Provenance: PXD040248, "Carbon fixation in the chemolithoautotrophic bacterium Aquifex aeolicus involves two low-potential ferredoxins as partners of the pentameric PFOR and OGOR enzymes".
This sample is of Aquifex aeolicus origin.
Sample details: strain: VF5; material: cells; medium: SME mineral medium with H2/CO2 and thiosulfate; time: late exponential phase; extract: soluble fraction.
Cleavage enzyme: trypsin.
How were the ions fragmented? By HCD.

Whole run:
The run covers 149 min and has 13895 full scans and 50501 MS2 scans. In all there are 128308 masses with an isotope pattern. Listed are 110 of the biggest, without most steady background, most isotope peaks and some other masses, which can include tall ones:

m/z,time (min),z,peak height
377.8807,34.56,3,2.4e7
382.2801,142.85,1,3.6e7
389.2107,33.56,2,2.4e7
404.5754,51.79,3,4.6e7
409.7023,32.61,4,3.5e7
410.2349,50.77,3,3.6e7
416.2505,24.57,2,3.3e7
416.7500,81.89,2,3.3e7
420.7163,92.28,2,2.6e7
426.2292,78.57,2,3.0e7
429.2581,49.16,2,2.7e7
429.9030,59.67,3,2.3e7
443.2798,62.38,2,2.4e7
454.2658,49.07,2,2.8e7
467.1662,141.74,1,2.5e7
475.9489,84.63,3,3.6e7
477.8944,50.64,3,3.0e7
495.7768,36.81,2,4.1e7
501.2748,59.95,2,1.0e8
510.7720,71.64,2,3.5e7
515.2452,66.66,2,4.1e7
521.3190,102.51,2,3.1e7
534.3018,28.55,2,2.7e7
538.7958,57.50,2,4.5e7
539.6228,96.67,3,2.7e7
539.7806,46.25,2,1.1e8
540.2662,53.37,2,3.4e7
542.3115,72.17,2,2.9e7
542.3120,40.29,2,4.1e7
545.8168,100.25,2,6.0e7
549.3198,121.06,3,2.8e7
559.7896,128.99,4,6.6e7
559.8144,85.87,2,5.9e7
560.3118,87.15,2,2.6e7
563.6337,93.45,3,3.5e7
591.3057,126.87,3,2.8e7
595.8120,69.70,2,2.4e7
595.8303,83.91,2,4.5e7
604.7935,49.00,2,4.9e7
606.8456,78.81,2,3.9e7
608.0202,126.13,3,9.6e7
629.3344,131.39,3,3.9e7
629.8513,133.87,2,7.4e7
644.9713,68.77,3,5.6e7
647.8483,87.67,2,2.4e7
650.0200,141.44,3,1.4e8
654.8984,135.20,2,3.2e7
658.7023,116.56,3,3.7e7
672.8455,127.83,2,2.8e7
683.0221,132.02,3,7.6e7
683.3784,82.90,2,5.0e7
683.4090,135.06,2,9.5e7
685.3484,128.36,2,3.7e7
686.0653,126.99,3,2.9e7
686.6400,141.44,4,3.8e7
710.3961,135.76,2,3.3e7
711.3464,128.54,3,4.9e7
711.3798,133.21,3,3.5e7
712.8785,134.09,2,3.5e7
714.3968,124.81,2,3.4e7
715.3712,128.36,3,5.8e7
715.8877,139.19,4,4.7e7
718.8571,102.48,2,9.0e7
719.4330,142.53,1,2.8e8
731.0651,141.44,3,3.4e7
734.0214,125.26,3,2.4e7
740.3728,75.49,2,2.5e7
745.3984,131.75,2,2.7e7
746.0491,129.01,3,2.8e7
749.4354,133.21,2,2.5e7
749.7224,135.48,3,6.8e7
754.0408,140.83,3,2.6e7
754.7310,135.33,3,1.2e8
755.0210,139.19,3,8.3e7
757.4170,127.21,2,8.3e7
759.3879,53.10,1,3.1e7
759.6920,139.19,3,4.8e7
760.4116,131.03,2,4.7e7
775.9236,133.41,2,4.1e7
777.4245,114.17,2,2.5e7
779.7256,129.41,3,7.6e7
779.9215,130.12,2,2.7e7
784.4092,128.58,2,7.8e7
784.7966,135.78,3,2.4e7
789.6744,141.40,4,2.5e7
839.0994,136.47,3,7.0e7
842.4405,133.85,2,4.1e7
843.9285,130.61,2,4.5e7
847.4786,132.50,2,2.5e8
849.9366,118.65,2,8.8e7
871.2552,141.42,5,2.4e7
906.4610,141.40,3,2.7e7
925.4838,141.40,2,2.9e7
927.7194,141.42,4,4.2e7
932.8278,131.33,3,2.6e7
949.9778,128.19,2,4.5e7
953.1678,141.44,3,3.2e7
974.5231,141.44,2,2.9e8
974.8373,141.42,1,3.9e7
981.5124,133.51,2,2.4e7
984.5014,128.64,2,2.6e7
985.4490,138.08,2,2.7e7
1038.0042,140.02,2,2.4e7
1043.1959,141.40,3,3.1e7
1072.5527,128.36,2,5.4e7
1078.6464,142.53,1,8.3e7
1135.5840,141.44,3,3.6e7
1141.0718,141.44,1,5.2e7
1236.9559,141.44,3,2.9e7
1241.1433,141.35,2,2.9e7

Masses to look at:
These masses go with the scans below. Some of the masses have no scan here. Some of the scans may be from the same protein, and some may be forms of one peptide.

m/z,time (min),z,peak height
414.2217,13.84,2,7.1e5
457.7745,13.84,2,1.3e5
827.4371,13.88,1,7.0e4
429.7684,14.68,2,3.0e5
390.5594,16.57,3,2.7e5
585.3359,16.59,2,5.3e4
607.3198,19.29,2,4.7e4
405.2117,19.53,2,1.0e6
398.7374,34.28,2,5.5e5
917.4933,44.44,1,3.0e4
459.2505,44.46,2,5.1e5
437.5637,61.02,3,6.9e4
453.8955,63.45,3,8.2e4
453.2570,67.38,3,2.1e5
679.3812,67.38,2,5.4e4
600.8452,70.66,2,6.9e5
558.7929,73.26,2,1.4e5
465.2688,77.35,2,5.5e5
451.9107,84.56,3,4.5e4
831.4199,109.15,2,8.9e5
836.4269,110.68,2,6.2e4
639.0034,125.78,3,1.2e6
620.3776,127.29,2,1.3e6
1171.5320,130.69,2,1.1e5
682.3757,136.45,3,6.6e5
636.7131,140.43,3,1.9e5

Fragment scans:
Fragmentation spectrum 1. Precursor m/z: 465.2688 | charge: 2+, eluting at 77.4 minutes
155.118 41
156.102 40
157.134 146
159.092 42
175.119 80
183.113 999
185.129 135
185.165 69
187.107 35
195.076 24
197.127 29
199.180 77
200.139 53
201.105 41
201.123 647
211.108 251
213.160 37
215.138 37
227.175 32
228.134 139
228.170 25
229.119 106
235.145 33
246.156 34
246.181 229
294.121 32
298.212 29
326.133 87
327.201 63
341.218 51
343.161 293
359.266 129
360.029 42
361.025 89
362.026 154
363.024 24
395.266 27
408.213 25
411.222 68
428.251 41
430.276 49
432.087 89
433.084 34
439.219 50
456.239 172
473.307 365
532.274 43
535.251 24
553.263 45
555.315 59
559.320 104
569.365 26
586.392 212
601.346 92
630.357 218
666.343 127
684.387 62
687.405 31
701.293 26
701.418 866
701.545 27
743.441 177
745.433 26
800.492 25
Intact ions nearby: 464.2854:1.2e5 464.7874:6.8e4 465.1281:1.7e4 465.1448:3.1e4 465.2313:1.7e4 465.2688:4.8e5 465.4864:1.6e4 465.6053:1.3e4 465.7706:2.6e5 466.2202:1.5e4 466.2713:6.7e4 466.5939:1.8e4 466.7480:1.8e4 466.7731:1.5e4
Identified fragments: 246.181: y2 +VK, 359.266: y3 +L, 473.307: y4 +N, 586.392: y5 +L, 701.418: y6 +D, 800.492: y7 +V, 229.119: b2 +EV, 228.170: y2-H2O, 569.365: y5-NH3, 684.387: y6-NH3, 211.108: b2-H2O, 326.133: b3-H2O, 439.219: b4-H2O, 553.263: b5-H2O, 666.343: b6-H2O, 201.123: a2, 185.165: LV-CO internal, 200.139: LN-CO internal, 213.160: LV internal, 228.134: LN internal, 327.201: NLV internal, 341.218: LNL internal, 343.161: DLN internal
Call: EVDLNLVK, confident, 98%
Source protein: Reverse gyrase 2 (rgy2, O67226)
Looks chimeric with: ALLAEAIAR (2+, m/z 464.28): 175.119: y1, 185.129: b2, 246.156: y2, 298.212: b3, 430.276: y4, 559.320: y5, 630.357: y6, 743.441: y7

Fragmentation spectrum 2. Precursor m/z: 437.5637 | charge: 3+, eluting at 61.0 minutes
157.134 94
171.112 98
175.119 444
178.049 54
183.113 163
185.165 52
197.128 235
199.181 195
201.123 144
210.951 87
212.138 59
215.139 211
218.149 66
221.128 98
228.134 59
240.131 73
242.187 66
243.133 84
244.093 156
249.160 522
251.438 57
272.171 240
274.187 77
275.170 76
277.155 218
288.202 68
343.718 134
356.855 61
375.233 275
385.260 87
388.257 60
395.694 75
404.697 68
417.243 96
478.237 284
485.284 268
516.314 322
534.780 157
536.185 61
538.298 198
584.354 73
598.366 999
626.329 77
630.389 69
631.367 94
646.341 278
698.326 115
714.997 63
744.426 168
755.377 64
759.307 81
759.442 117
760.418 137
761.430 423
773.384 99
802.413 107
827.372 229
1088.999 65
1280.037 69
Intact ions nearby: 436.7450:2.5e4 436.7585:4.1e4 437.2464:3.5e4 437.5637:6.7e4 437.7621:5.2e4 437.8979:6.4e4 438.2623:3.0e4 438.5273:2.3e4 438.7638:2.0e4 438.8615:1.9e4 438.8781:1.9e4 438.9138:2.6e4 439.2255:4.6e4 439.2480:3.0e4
Identified fragments: 175.119: y1 +R, 274.187: y2 +V, 375.233: y3 +T, 538.298: y4 +Y, 698.326: y5 +C[+57.0215], 827.372: y6 +E, 478.237: y7 2+ +K, 534.780: y8 2+ +L, 356.855: y8 3+, 243.133: b2 +EL, 773.384: b6, 755.377: b6-H2O, 215.139: a2
Call: ELLKEC[+57.0215]YTVR, confident, 99%
Source protein: 7-carboxy-7-deazaguanine synthase (queE, O67826)

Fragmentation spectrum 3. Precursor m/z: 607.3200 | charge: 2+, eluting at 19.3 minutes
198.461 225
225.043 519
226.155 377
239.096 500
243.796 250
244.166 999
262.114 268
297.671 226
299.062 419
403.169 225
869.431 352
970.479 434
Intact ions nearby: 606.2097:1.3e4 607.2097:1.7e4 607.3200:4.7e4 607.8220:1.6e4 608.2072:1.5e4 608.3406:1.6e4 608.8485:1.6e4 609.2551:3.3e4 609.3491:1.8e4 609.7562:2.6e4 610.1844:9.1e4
Identified fragments: 244.166: y2 +PK, 869.431: b7, 970.479: b8 +T, 226.155: y2-H2O
Call: RAEFHEVTPK, tentative, 60%
Source protein: Reverse gyrase 2 (rgy2, O67226), if the peptide is right

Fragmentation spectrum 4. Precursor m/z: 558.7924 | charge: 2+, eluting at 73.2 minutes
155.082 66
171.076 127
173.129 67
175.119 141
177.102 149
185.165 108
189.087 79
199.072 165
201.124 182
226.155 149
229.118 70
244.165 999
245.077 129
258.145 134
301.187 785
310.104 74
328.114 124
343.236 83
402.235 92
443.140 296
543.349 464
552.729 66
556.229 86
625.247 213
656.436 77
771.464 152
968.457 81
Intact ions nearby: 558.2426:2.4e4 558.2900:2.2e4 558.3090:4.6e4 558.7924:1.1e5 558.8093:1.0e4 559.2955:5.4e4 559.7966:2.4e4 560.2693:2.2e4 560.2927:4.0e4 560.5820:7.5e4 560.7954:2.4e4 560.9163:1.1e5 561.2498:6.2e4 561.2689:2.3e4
Identified fragments: 244.165: y2 +PK, 343.236: y3 +V, 543.349: y5 +SL, 656.436: y6 +I, 771.464: y7 +D, 226.155: y2-H2O, 199.072: b2-H2O, 328.114: b3-H2O, 443.140: b4-H2O, 556.229: b5-H2O, 189.087: a2, 173.129: IS-CO internal, 201.124: IS internal, 229.118: DI internal, 245.077: ED internal
Call: ESEDISLVPK, confident, 99%
Source protein: Reverse gyrase 2 (rgy2, O67226)

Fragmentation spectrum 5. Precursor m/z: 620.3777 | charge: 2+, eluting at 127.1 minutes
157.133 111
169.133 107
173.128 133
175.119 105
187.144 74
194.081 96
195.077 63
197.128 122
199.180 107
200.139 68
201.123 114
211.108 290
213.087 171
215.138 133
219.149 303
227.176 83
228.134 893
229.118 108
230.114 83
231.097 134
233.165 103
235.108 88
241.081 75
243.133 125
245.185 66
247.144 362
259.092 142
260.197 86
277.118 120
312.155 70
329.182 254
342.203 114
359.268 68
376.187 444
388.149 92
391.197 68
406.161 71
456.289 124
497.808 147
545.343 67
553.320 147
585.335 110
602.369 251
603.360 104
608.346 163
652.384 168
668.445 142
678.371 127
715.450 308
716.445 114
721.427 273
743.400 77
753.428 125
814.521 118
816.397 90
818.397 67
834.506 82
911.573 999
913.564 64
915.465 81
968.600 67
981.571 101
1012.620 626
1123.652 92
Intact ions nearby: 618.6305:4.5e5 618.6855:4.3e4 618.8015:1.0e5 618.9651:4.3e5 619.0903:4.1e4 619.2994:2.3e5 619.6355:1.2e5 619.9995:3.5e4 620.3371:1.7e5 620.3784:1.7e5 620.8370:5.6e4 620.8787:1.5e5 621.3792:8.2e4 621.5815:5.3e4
Identified fragments: 260.197: y2 +IK, 359.268: y3 +V, 545.343: y4 +W, 602.369: y5 +G, 715.450: y6 +L, 814.521: y7 +V, 911.573: y8 +P, 456.289: y8 2+, 1012.620: y9 +T, 228.134: b2 +VQ, 329.182: b3 +T, 585.335: y5-NH3, 497.808: y9-H2O 2+, 1123.652: y10-NH3, 211.108: b2-NH3, 312.155: b3-NH3, 200.139: a2, 169.133: PV-CO internal, 197.128: PV internal, 230.114: QT internal, 652.384: PVLGWV internal
Call: VQTPVLGWVIK, confident, 99%
Source protein: Reverse gyrase 2 (rgy2, O67226)

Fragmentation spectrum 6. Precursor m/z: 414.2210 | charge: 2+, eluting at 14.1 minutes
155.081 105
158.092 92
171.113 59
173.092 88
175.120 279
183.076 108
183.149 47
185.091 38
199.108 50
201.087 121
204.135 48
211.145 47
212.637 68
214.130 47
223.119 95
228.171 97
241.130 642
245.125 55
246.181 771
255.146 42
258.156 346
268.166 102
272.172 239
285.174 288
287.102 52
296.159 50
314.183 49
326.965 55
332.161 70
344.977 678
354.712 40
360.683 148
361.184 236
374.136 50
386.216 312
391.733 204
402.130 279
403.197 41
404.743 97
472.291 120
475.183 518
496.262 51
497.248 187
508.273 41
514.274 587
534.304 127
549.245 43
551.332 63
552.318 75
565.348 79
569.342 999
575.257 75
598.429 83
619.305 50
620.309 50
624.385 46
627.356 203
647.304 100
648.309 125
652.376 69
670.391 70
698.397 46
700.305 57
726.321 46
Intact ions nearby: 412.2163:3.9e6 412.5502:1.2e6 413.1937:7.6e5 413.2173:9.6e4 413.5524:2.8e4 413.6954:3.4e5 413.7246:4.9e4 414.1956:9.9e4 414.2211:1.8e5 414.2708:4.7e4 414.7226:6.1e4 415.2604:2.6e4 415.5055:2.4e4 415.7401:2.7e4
Identified fragments: 175.120: y1 +R, 272.172: y2 +P, 386.216: y3 +N, 514.274: y4 +Q, 627.356: y5 +I, 314.183: y5 2+, 698.397: y6 +A, 201.087: b2 +EA, 158.092: y1-NH3, 255.146: y2-NH3, 496.262: y4-H2O, 497.248: y4-NH3, 183.076: b2-H2O, 296.159: b3-H2O, 173.092: a2
Call: EAIQNPR, confident, 99%
Source protein: Reverse gyrase 2 (rgy2, O67226)

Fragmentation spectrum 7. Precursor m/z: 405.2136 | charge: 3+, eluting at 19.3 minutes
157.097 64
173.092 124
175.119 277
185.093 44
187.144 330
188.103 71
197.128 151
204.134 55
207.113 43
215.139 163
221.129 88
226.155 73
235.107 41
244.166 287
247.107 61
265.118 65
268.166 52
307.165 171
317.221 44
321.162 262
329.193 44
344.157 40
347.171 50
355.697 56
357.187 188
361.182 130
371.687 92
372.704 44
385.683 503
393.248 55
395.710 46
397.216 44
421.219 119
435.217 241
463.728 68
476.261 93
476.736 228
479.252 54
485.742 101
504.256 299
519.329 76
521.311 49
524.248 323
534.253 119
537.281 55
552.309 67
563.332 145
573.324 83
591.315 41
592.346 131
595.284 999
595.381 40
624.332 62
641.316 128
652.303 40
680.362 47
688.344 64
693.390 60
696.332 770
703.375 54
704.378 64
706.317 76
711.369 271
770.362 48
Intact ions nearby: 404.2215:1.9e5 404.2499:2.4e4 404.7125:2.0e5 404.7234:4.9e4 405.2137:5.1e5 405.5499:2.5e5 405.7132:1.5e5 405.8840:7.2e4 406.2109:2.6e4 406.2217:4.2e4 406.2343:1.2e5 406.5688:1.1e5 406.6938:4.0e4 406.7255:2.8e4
Identified fragments: 244.166: y2 +PK, 573.324: y5 +EVT, 355.697: y6 2+ +H, 357.187: b3 +RAE, 504.256: b4 +F, 641.316: b5 +H, 321.162: b5 2+, 770.362: b6 +E, 385.683: b6 2+, 435.217: b7 2+ +V, 485.742: b8 2+ +T, 226.155: y2-H2O, 476.736: b8-H2O 2+, 329.193: a3, 476.261: a4
Call: RAEFHEVTPK, fairly confident, 90%
Source protein: Reverse gyrase 2 (rgy2, O67226)
Looks chimeric with: ITAYADR (2+, m/z 405.21): 175.119: y1, 215.139: b2, 361.182: y3, 524.248: y4, 595.284: y5, 696.332: y6

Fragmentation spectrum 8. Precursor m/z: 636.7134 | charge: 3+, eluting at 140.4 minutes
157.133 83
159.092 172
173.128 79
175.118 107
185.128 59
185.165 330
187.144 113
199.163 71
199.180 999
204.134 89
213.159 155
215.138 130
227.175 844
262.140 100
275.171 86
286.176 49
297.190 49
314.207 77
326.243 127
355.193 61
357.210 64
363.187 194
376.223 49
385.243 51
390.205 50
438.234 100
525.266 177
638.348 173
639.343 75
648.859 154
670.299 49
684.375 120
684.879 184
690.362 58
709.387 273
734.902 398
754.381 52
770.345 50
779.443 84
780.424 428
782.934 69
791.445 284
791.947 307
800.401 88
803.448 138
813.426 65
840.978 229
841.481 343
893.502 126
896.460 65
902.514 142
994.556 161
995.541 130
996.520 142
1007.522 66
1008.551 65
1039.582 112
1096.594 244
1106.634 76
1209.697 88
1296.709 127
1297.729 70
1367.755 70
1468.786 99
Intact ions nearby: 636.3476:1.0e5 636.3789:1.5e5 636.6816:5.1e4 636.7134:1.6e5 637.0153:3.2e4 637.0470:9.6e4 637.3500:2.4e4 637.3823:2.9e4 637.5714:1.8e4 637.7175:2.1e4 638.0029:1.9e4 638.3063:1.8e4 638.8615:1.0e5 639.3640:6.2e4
Identified fragments: 262.140: y2 +DK, 363.187: y3 +T, 690.362: y6 +DLV, 803.448: y7 +L, 902.514: y8 +V, 1039.582: y9 +H, 1096.594: y10 +G, 1209.697: y11 +L, 1296.709: y12 +S, 648.859: y12 2+, 1367.755: y13 +A, 684.375: y13 2+, 1468.786: y14 +T, 734.902: y14 2+, 791.445: y15 2+ +I, 840.978: y16 2+ +V, 227.175: b2 +LL, 326.243: b3 +V, 782.934: y15-NH3 2+, 199.180: a2, 185.165: LV-CO internal, 187.144: IT-CO internal, 213.159: LV internal, 215.138: IT internal, 286.176: ITA internal, 314.207: VIT internal, 385.243: VITA internal, 684.879: y13 2+ 13C, 791.947: y15 2+ 13C, 841.481: y16 2+ 13C
Call: LLVITASLGHVLDLVTDK via the M+1 peak, confident, 99%
Source protein: Reverse gyrase 2 (rgy2, O67226)

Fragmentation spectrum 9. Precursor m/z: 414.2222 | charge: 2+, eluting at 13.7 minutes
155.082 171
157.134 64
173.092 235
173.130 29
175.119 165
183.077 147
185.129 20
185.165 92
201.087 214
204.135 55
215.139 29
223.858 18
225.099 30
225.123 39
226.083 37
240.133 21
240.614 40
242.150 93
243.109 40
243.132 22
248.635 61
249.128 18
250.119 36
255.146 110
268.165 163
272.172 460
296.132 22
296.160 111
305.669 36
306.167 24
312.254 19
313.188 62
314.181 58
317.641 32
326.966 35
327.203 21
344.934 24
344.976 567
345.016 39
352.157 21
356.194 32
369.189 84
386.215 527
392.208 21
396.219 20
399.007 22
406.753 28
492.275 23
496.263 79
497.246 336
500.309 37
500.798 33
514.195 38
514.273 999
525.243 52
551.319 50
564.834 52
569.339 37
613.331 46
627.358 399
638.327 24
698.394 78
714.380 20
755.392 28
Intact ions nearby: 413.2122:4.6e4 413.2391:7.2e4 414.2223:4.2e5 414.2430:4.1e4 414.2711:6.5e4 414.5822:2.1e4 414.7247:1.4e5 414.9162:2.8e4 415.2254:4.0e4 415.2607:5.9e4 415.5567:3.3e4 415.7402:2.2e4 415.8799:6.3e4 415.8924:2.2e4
Same precursor as scan 6 and at about the same time. Recurring here: that scan's b2, y1, y2, y3, y4, y5, y5 2+ and y6.
Identified fragments: 175.119: y1 +R, 272.172: y2 +P, 386.215: y3 +N, 514.273: y4 +Q, 627.358: y5 +I, 314.181: y5 2+, 698.394: y6 +A, 201.087: b2 +EA, 255.146: y2-NH3, 369.189: y3-NH3, 496.263: y4-H2O, 497.246: y4-NH3, 249.128: y4-NH3 2+, 305.669: y5-NH3 2+, 183.077: b2-H2O, 296.160: b3-H2O, 173.092: a2, 157.134: AI-CO internal, 185.129: AI internal, 242.150: IQ internal, 243.109: QN internal, 313.188: AIQ internal, 356.194: IQN internal
Call: EAIQNPR, confident, 99%
Source protein: Reverse gyrase 2 (rgy2, O67226)

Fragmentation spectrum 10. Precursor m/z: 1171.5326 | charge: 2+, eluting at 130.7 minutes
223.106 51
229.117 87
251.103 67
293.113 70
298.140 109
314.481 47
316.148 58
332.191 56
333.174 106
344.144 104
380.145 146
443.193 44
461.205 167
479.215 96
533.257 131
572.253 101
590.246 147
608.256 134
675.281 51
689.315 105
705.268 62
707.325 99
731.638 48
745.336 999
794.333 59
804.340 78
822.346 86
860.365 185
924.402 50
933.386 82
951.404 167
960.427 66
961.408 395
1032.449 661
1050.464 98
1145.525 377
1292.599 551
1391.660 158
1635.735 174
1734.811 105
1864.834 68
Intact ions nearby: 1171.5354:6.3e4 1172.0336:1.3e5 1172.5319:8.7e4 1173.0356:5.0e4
Identified fragments: 333.174: y3 +GEK, 533.257: y5 +AE, 745.336: y7 +PD, 860.365: y8 +D, 961.408: y9 +T, 1032.449: y10 +A, 1145.525: y11 +I, 1292.599: y12 +F, 1391.660: y13 +V, 1635.735: y15 +DE, 1734.811: y16 +V, 229.117: b2 +EV, 316.148: b3 +S, 479.215: b4 +Y, 608.256: b5 +E, 707.325: b6 +V, 822.346: b7 +D, 951.404: b8 +E, 1050.464: b9 +V, 298.140: b3-H2O, 461.205: b4-H2O, 590.246: b5-H2O, 689.315: b6-H2O, 804.340: b7-H2O, 933.386: b8-H2O, 223.106: SY-CO internal, 251.103: SY internal, 293.113: YE internal, 344.144: EVD internal, 380.145: SYE internal
Call: EVSYEVDEVFIATDPDAEGEK, confident, 99%
Source protein: Reverse gyrase 2 (rgy2, O67226)

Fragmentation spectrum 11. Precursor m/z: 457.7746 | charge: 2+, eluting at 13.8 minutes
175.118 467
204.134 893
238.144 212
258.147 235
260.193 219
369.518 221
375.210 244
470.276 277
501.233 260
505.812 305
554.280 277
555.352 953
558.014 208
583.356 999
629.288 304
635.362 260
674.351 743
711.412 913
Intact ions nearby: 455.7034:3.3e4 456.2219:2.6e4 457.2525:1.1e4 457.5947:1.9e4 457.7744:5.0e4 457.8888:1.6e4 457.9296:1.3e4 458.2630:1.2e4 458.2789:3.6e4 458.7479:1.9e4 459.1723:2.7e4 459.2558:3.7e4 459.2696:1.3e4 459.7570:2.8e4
Identified fragments: 204.134: y2 +GK, 470.276: b4, 583.356: b5 +L, 711.412: b6 +Q
Call: AREILQGK, tentative, 55%
Source protein: Reverse gyrase 2 (rgy2, O67226), if the peptide is right

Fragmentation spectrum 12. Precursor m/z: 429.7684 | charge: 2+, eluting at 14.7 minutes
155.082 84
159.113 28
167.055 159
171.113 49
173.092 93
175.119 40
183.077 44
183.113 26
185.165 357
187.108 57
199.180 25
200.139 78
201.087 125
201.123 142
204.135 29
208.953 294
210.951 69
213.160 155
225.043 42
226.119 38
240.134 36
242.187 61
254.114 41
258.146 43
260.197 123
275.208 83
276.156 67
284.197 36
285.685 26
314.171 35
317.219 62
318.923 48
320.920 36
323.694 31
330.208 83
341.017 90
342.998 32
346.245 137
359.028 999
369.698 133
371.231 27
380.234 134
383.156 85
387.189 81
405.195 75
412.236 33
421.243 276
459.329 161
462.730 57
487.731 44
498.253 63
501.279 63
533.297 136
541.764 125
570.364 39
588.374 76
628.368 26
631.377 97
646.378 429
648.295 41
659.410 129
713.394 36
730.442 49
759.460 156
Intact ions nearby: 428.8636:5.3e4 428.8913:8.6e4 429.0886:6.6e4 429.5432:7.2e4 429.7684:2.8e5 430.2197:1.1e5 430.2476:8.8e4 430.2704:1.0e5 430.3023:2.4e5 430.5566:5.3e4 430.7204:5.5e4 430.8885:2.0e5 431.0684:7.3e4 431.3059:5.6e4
Identified fragments: 276.156: y2 +EK, 405.195: y3 +E, 533.297: y4 +K, 646.378: y5 +L, 323.694: y5 2+, 759.460: y6 +L, 380.234: y6 2+, 213.160: b2 +VL, 258.146: y2-H2O, 387.189: y3-H2O, 628.368: y5-H2O, 371.231: y6-H2O 2+, 185.165: a2
Call: VLLKEEK, leaning, 80%
Source protein: Reverse gyrase 2 (rgy2, O67226), if the peptide is right

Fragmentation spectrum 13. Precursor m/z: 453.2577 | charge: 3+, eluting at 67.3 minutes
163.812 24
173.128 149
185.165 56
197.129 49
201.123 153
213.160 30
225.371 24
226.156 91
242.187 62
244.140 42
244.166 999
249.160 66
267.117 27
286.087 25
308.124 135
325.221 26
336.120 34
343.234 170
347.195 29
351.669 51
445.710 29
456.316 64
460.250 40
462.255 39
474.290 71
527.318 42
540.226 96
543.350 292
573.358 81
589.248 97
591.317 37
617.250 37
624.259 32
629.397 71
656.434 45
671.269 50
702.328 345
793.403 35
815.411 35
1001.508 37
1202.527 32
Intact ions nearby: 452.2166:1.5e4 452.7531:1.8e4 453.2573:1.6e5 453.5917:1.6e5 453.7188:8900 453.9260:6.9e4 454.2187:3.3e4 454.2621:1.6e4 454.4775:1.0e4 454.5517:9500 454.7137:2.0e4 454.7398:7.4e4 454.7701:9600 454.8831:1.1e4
Relative to scan 4, this peptide measures about 241.18 Da heavier. Shared peaks include that scan's y2, y3, y5 and y6.
Identified fragments: 244.166: y2 +PK, 343.234: y3 +V, 456.316: y4 +L, 543.350: y5 +S, 656.434: y6 +I, 242.187: b2 +IK, 702.328: b6, 351.669: b6 2+, 815.411: b7 +I, 226.156: y2-H2O, 325.221: y3-H2O, 173.128: IS-CO internal, 185.165: LV-CO internal, 197.129: VP internal, 201.123: IS internal, 213.160: LV internal
Call: IKESEDISLVPK, confident, 99%
Source protein: Reverse gyrase 2 (rgy2, O67226)

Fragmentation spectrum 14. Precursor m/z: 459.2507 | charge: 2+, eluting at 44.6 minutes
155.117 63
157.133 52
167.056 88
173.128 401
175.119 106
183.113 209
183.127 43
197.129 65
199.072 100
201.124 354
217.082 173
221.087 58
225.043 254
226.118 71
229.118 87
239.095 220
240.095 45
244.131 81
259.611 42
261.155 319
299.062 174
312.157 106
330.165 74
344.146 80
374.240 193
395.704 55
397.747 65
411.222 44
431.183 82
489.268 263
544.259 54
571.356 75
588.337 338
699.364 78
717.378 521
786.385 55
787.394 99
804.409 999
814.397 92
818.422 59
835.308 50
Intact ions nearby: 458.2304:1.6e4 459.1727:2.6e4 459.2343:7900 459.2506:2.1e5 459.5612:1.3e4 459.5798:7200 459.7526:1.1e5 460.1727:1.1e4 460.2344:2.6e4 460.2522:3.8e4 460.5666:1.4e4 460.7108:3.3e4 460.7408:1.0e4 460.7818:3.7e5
Identified fragments: 261.155: y2 +NK, 374.240: y3 +L, 489.268: y4 +D, 588.337: y5 +V, 717.378: y6 +E, 804.409: y7 +S, 201.124: b2 +LS, 330.165: b3 +E, 544.259: b5 +VD, 244.131: y2-NH3, 699.364: y6-H2O, 787.394: y7-NH3, 183.113: b2-H2O, 312.157: b3-H2O, 411.222: b4-H2O, 173.128: a2, 199.072: SE-H2O internal, 217.082: SE internal, 229.118: EV internal, 344.146: EVD internal
Call: LSEVDLNK, confident, 99%
Source protein: Reverse gyrase 2 (rgy2, O67226)

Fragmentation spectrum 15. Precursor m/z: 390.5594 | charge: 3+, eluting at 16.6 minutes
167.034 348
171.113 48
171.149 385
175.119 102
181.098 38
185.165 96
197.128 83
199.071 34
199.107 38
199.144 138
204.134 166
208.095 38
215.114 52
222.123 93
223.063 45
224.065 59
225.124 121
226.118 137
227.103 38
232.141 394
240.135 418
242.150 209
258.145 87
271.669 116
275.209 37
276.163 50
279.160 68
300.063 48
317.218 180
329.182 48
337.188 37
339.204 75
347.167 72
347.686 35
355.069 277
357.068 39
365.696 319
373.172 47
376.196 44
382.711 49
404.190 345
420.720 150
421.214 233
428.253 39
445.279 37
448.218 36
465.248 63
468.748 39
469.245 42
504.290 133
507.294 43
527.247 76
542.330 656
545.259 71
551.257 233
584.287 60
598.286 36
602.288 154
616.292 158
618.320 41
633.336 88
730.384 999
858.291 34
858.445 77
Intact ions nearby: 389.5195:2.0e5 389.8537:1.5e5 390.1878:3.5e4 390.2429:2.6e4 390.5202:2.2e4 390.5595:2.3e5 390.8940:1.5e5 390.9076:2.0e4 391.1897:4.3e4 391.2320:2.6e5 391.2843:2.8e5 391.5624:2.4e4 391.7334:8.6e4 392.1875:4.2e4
Identified fragments: 504.290: y4, 633.336: y5 +E, 730.384: y6 +P, 365.696: y6 2+, 858.445: y7 +Q, 199.144: b2 +VV, 420.720: y7-H2O 2+, 421.214: y7-NH3 2+, 171.149: a2, 339.204: LQP internal
Call: VVLQPESNRK, confident, 99%
Source protein: 7-carboxy-7-deazaguanine synthase (queE, O67826)
Looks chimeric with: KEAESAFGDGR (3+, m/z 389.52): 175.119: y1, 232.141: y2, 258.145: b2, 329.182: b3, 347.167: y3, 404.190: y4, 545.259: b5, 551.257: y5, 616.292: b6

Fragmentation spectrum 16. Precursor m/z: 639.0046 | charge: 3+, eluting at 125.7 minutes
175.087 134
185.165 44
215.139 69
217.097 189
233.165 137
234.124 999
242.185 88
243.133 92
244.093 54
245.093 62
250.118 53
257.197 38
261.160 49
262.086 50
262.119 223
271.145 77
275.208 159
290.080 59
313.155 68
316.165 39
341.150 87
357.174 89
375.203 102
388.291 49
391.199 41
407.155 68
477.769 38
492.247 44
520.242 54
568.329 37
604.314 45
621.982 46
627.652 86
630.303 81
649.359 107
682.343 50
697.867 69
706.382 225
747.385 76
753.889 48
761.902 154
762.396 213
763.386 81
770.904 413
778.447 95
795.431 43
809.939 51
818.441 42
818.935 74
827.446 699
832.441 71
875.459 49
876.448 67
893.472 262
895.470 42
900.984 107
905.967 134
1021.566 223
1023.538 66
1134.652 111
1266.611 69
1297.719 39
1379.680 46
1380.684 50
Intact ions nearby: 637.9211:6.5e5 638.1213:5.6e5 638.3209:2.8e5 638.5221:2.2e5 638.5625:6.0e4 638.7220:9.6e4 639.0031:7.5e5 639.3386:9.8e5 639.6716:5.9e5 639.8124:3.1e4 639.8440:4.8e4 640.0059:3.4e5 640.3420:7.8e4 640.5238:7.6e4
Identified fragments: 275.208: y2 +KK, 388.291: y3 +L, 778.447: y6 +ENF, 893.472: y7 +D, 1021.566: y8 +K, 1134.652: y9 +L, 1297.719: y10 +Y, 649.359: y10 2+, 706.382: y11 2+ +N, 770.904: y12 2+ +E, 827.446: y13 2+ +L, 900.984: y14 2+ +F, 262.119: b2 +NF, 375.203: b3 +L, 1266.611: b10, 257.197: y2-H2O, 875.459: y7-H2O, 876.448: y7-NH3, 697.867: y11-NH3 2+, 761.902: y12-H2O 2+, 762.396: y12-NH3 2+, 818.441: y13-H2O 2+, 818.935: y13-NH3 2+, 245.093: b2-NH3, 234.124: a2, 215.139: LE-CO internal, 233.165: FL-CO internal, 242.185: LK internal, 243.133: LE internal, 244.093: EN internal, 261.160: FL internal, 357.174: LEN internal, 391.199: NYL internal, 407.155: ENY internal, 520.242: LENY internal
Call: NFLENYLKDENFLKK, confident, 99%
Source protein: Reverse gyrase 2 (rgy2, O67226)

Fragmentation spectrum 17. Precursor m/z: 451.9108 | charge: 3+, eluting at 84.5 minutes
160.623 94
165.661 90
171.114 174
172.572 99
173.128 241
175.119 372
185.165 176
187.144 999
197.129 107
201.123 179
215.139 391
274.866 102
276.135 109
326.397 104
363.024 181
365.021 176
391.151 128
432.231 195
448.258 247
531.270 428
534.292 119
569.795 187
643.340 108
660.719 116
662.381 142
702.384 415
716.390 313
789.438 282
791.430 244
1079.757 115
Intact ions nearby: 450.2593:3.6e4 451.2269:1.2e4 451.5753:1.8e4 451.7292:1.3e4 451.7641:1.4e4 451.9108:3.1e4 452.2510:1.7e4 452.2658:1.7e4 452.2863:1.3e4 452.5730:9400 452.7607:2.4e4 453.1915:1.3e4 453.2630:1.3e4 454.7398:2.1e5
Identified fragments: 175.119: y1 +R, 531.270: y4 +PQM, 716.390: y6 +GK, 432.231: y7 2+ +F, 569.795: y10 2+ +AGF, 215.139: b2 +TI, 197.129: b2-H2O, 187.144: a2, 276.135: AGF internal
Call: TIAGFFGKPQMR via the M+1 peak, fairly confident, 90%
Source protein: Reverse gyrase 2 (rgy2, O67226)

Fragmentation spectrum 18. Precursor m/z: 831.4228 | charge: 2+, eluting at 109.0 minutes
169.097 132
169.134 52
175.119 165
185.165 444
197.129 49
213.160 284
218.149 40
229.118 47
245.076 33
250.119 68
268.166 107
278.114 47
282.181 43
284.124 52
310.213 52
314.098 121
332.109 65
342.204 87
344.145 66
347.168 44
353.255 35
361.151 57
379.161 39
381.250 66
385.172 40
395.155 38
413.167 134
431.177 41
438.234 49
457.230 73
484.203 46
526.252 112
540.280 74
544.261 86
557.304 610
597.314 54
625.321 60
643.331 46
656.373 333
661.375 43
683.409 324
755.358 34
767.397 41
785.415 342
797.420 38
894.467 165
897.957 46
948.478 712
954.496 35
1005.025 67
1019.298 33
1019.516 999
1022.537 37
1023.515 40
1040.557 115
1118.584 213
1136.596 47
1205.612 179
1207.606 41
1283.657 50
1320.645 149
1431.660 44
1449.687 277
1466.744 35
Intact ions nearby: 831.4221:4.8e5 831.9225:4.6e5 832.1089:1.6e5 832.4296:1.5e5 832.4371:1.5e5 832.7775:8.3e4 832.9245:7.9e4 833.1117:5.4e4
Identified fragments: 175.119: y1 +R, 347.168: y3 +GD, 557.304: y5 +PL, 656.373: y6 +V, 785.415: y7 +E, 948.478: y8 +Y, 1019.516: y9 +A, 1118.584: y10 +V, 1205.612: y11 +S, 1320.645: y12 +D, 1449.687: y13 +E, 213.160: b2 +LV, 342.204: b3 +E, 457.230: b4 +D, 544.261: b5 +S, 643.331: b6 +V, 540.280: y5-NH3, 526.252: b5-H2O, 625.321: b6-H2O, 185.165: a2, 169.134: VP-CO internal, 197.129: VP internal, 229.118: VE internal, 245.076: ED internal, 268.166: PLG internal, 310.213: VPL internal, 314.098: EDS-H2O internal, 332.109: EDS internal, 344.145: VED internal, 431.177: VEDS internal
Call: LVEDSVAYEVPLGDR, confident, 99%
Source protein: Reverse gyrase 2 (rgy2, O67226)
Looks chimeric with: NYTFLEPHDVLDAK (2+, m/z 831.41): 218.149: y2, 278.114: b2, 379.161: b3, 797.420: y7, 894.467: y8, 1023.515: y9, 1136.596: y10, 1283.657: y11

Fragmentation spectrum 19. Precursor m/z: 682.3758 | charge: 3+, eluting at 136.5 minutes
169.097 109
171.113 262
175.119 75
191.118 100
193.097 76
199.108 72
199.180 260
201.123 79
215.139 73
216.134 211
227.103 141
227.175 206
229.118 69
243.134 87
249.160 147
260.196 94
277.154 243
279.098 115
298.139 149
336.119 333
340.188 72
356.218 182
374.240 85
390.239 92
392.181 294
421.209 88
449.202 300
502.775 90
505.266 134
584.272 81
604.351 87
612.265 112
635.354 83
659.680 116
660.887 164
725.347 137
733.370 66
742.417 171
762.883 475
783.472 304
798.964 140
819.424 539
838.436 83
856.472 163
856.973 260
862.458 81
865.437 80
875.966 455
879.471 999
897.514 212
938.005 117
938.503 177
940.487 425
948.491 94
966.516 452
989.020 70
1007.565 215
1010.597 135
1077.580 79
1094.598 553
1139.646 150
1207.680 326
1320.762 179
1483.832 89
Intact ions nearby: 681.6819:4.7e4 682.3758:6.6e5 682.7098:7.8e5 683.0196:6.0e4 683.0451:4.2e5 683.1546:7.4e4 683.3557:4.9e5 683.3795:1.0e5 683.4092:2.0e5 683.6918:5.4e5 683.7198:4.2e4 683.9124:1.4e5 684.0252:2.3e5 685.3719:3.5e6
Identified fragments: 260.196: y2 +IK, 374.240: y3 +N, 635.354: y5 +NF, 879.471: y7 +PF, 1007.565: y8 +K, 1094.598: y9 +S, 1207.680: y10 +L, 1320.762: y11 +L, 660.887: y11 2+, 1483.832: y12 +Y, 742.417: y12 2+, 798.964: y13 2+ +L, 856.472: y14 2+ +D, 938.005: y15 2+ +Y, 966.516: y16 2+ +G, 171.113: b2 +IG, 449.202: b4 +YD, 725.347: b6 +LY, 838.436: b7 +L, 1077.580: y9-NH3, 421.209: a4, 199.180: LL-CO internal, 201.123: LS internal, 216.134: SK internal, 227.175: LL internal, 229.118: DL internal, 249.160: LY-CO internal, 277.154: LY internal, 279.098: YD internal, 336.119: GYD internal, 390.239: LYL internal, 392.181: YDL internal, 505.266: DLYL internal, 733.370: PFNFNI internal, 856.973: y14 2+ 13C, 938.503: y15 2+ 13C
Call: IGYDLYLLSKPFNFNIK, confident, 99%
Source protein: Reverse gyrase 2 (rgy2, O67226)

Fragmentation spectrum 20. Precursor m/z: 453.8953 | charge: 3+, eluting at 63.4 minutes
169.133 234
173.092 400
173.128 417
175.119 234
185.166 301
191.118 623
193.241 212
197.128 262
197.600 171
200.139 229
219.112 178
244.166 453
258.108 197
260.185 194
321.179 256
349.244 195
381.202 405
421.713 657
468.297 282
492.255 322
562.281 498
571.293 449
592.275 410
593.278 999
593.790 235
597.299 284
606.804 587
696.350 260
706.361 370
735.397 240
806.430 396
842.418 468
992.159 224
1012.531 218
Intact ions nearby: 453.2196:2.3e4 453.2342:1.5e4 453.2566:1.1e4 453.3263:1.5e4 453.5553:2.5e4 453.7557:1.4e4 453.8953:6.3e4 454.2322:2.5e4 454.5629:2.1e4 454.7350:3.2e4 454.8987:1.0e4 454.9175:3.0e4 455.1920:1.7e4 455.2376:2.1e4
Identified fragments: 244.166: y2 +PK, 592.275: y5 +TC[+57.0215]S, 842.418: y7 +HI, 421.713: y7 2+, 1012.531: y9 +GI, 571.293: y10 2+ +E, 606.804: y11 2+ +A, 219.112: b2 +FA, 562.281: y10-H2O 2+, 191.118: a2, 258.108: AEG internal
Call: FAEGIHITC[+57.0215]SPK, confident, 99%
Source protein: 7-carboxy-7-deazaguanine synthase (queE, O67826)

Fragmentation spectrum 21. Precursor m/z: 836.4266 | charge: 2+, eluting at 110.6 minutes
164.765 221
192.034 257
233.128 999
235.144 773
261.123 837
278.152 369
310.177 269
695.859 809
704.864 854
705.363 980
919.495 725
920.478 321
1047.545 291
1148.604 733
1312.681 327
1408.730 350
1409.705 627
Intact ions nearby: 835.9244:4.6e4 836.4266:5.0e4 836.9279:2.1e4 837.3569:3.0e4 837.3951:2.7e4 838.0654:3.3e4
Identified fragments: 278.152: y2 +MK, 919.495: y8, 1047.545: y9 +Q, 1148.604: y10 +T, 1408.730: y12 +PY, 704.864: y12 2+, 261.123: y2-NH3, 695.859: y12-H2O 2+, 235.144: a2, 705.363: y12 2+ 13C
Call: VYPYTQGTLIQEMK via the M+1 peak, fairly confident, 90%
Source protein: Reverse gyrase 2 (rgy2, O67226)

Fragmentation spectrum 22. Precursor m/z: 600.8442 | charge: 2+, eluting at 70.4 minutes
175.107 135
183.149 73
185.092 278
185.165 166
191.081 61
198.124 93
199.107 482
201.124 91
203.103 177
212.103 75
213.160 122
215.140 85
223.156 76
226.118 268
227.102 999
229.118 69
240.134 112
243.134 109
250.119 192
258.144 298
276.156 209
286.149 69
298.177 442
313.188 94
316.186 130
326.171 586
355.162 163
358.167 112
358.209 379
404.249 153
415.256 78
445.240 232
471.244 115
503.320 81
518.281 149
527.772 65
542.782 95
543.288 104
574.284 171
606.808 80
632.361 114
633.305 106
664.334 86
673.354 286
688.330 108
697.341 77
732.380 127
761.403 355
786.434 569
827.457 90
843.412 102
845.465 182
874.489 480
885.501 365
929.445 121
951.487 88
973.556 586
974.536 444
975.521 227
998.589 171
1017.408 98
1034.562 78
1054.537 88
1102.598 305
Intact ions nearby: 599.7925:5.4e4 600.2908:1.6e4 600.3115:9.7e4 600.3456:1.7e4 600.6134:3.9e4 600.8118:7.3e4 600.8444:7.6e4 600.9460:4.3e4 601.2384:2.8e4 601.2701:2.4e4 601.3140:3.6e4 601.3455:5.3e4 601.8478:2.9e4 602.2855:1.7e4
Identified fragments: 358.209: y3 +PNK, 445.240: y4 +S, 574.284: y5 +E, 673.354: y6 +V, 786.434: y7 +I, 885.501: y8 +V, 998.589: y9 +L, 203.103: b2 +TT, 316.186: b3 +L, 415.256: b4 +V, 185.092: b2-H2O, 298.177: b3-H2O, 175.107: a2
Call: TTLVIVESPNK, confident, 99%
Source protein: Reverse gyrase 2 (rgy2, O67226)

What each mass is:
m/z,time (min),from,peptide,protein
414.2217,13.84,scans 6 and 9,EAIQNPR,rgy2
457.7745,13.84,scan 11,AREILQGK (uncertain),"rgy2, if the peptide is right"
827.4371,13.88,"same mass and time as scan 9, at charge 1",EAIQNPR,rgy2
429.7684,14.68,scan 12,VLLKEEK (uncertain),"rgy2, if the peptide is right"
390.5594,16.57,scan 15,VVLQPESNRK,queE
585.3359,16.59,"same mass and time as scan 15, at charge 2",VVLQPESNRK,queE
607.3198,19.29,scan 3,RAEFHEVTPK (uncertain),"rgy2, if the peptide is right"
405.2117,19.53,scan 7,RAEFHEVTPK,rgy2
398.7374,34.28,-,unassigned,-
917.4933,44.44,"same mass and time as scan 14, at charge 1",LSEVDLNK,rgy2
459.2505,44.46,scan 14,LSEVDLNK,rgy2
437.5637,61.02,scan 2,ELLKEC[+57.0215]YTVR,queE
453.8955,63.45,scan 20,FAEGIHITC[+57.0215]SPK,queE
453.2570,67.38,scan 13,IKESEDISLVPK,rgy2
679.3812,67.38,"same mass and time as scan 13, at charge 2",IKESEDISLVPK,rgy2
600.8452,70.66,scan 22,TTLVIVESPNK,rgy2
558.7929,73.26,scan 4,ESEDISLVPK,rgy2
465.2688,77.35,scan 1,EVDLNLVK,rgy2
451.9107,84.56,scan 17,TIAGFFGKPQMR via the M+1 peak,rgy2
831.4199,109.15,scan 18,LVEDSVAYEVPLGDR,rgy2
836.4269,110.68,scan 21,VYPYTQGTLIQEMK via the M+1 peak,rgy2
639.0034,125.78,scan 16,NFLENYLKDENFLKK,rgy2
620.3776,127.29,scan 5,VQTPVLGWVIK,rgy2
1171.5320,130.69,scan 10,EVSYEVDEVFIATDPDAEGEK,rgy2
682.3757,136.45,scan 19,IGYDLYLLSKPFNFNIK,rgy2
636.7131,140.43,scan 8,LLVITASLGHVLDLVTDK via the M+1 peak,rgy2

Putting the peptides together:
- Scans 1, 4, 5, 6, 7, 8, 9, 10, 13, 14, 16, 17, 18, 19, 21 and 22: 15 peptides of Reverse gyrase 2 (rgy2, O67226). These scans cover residues 459-485, 550-557, 587-597, 600-644, 699-746, 750-764, 798-808 and 1051-1064 of its 1159 residues. Scans 3, 11 and 12 may belong here too.
- Scans 2, 15 and 20: 3 peptides of 7-carboxy-7-deazaguanine synthase (queE, O67826). These scans cover residues 121-132, 177-186 and 198-207 of its 219 residues.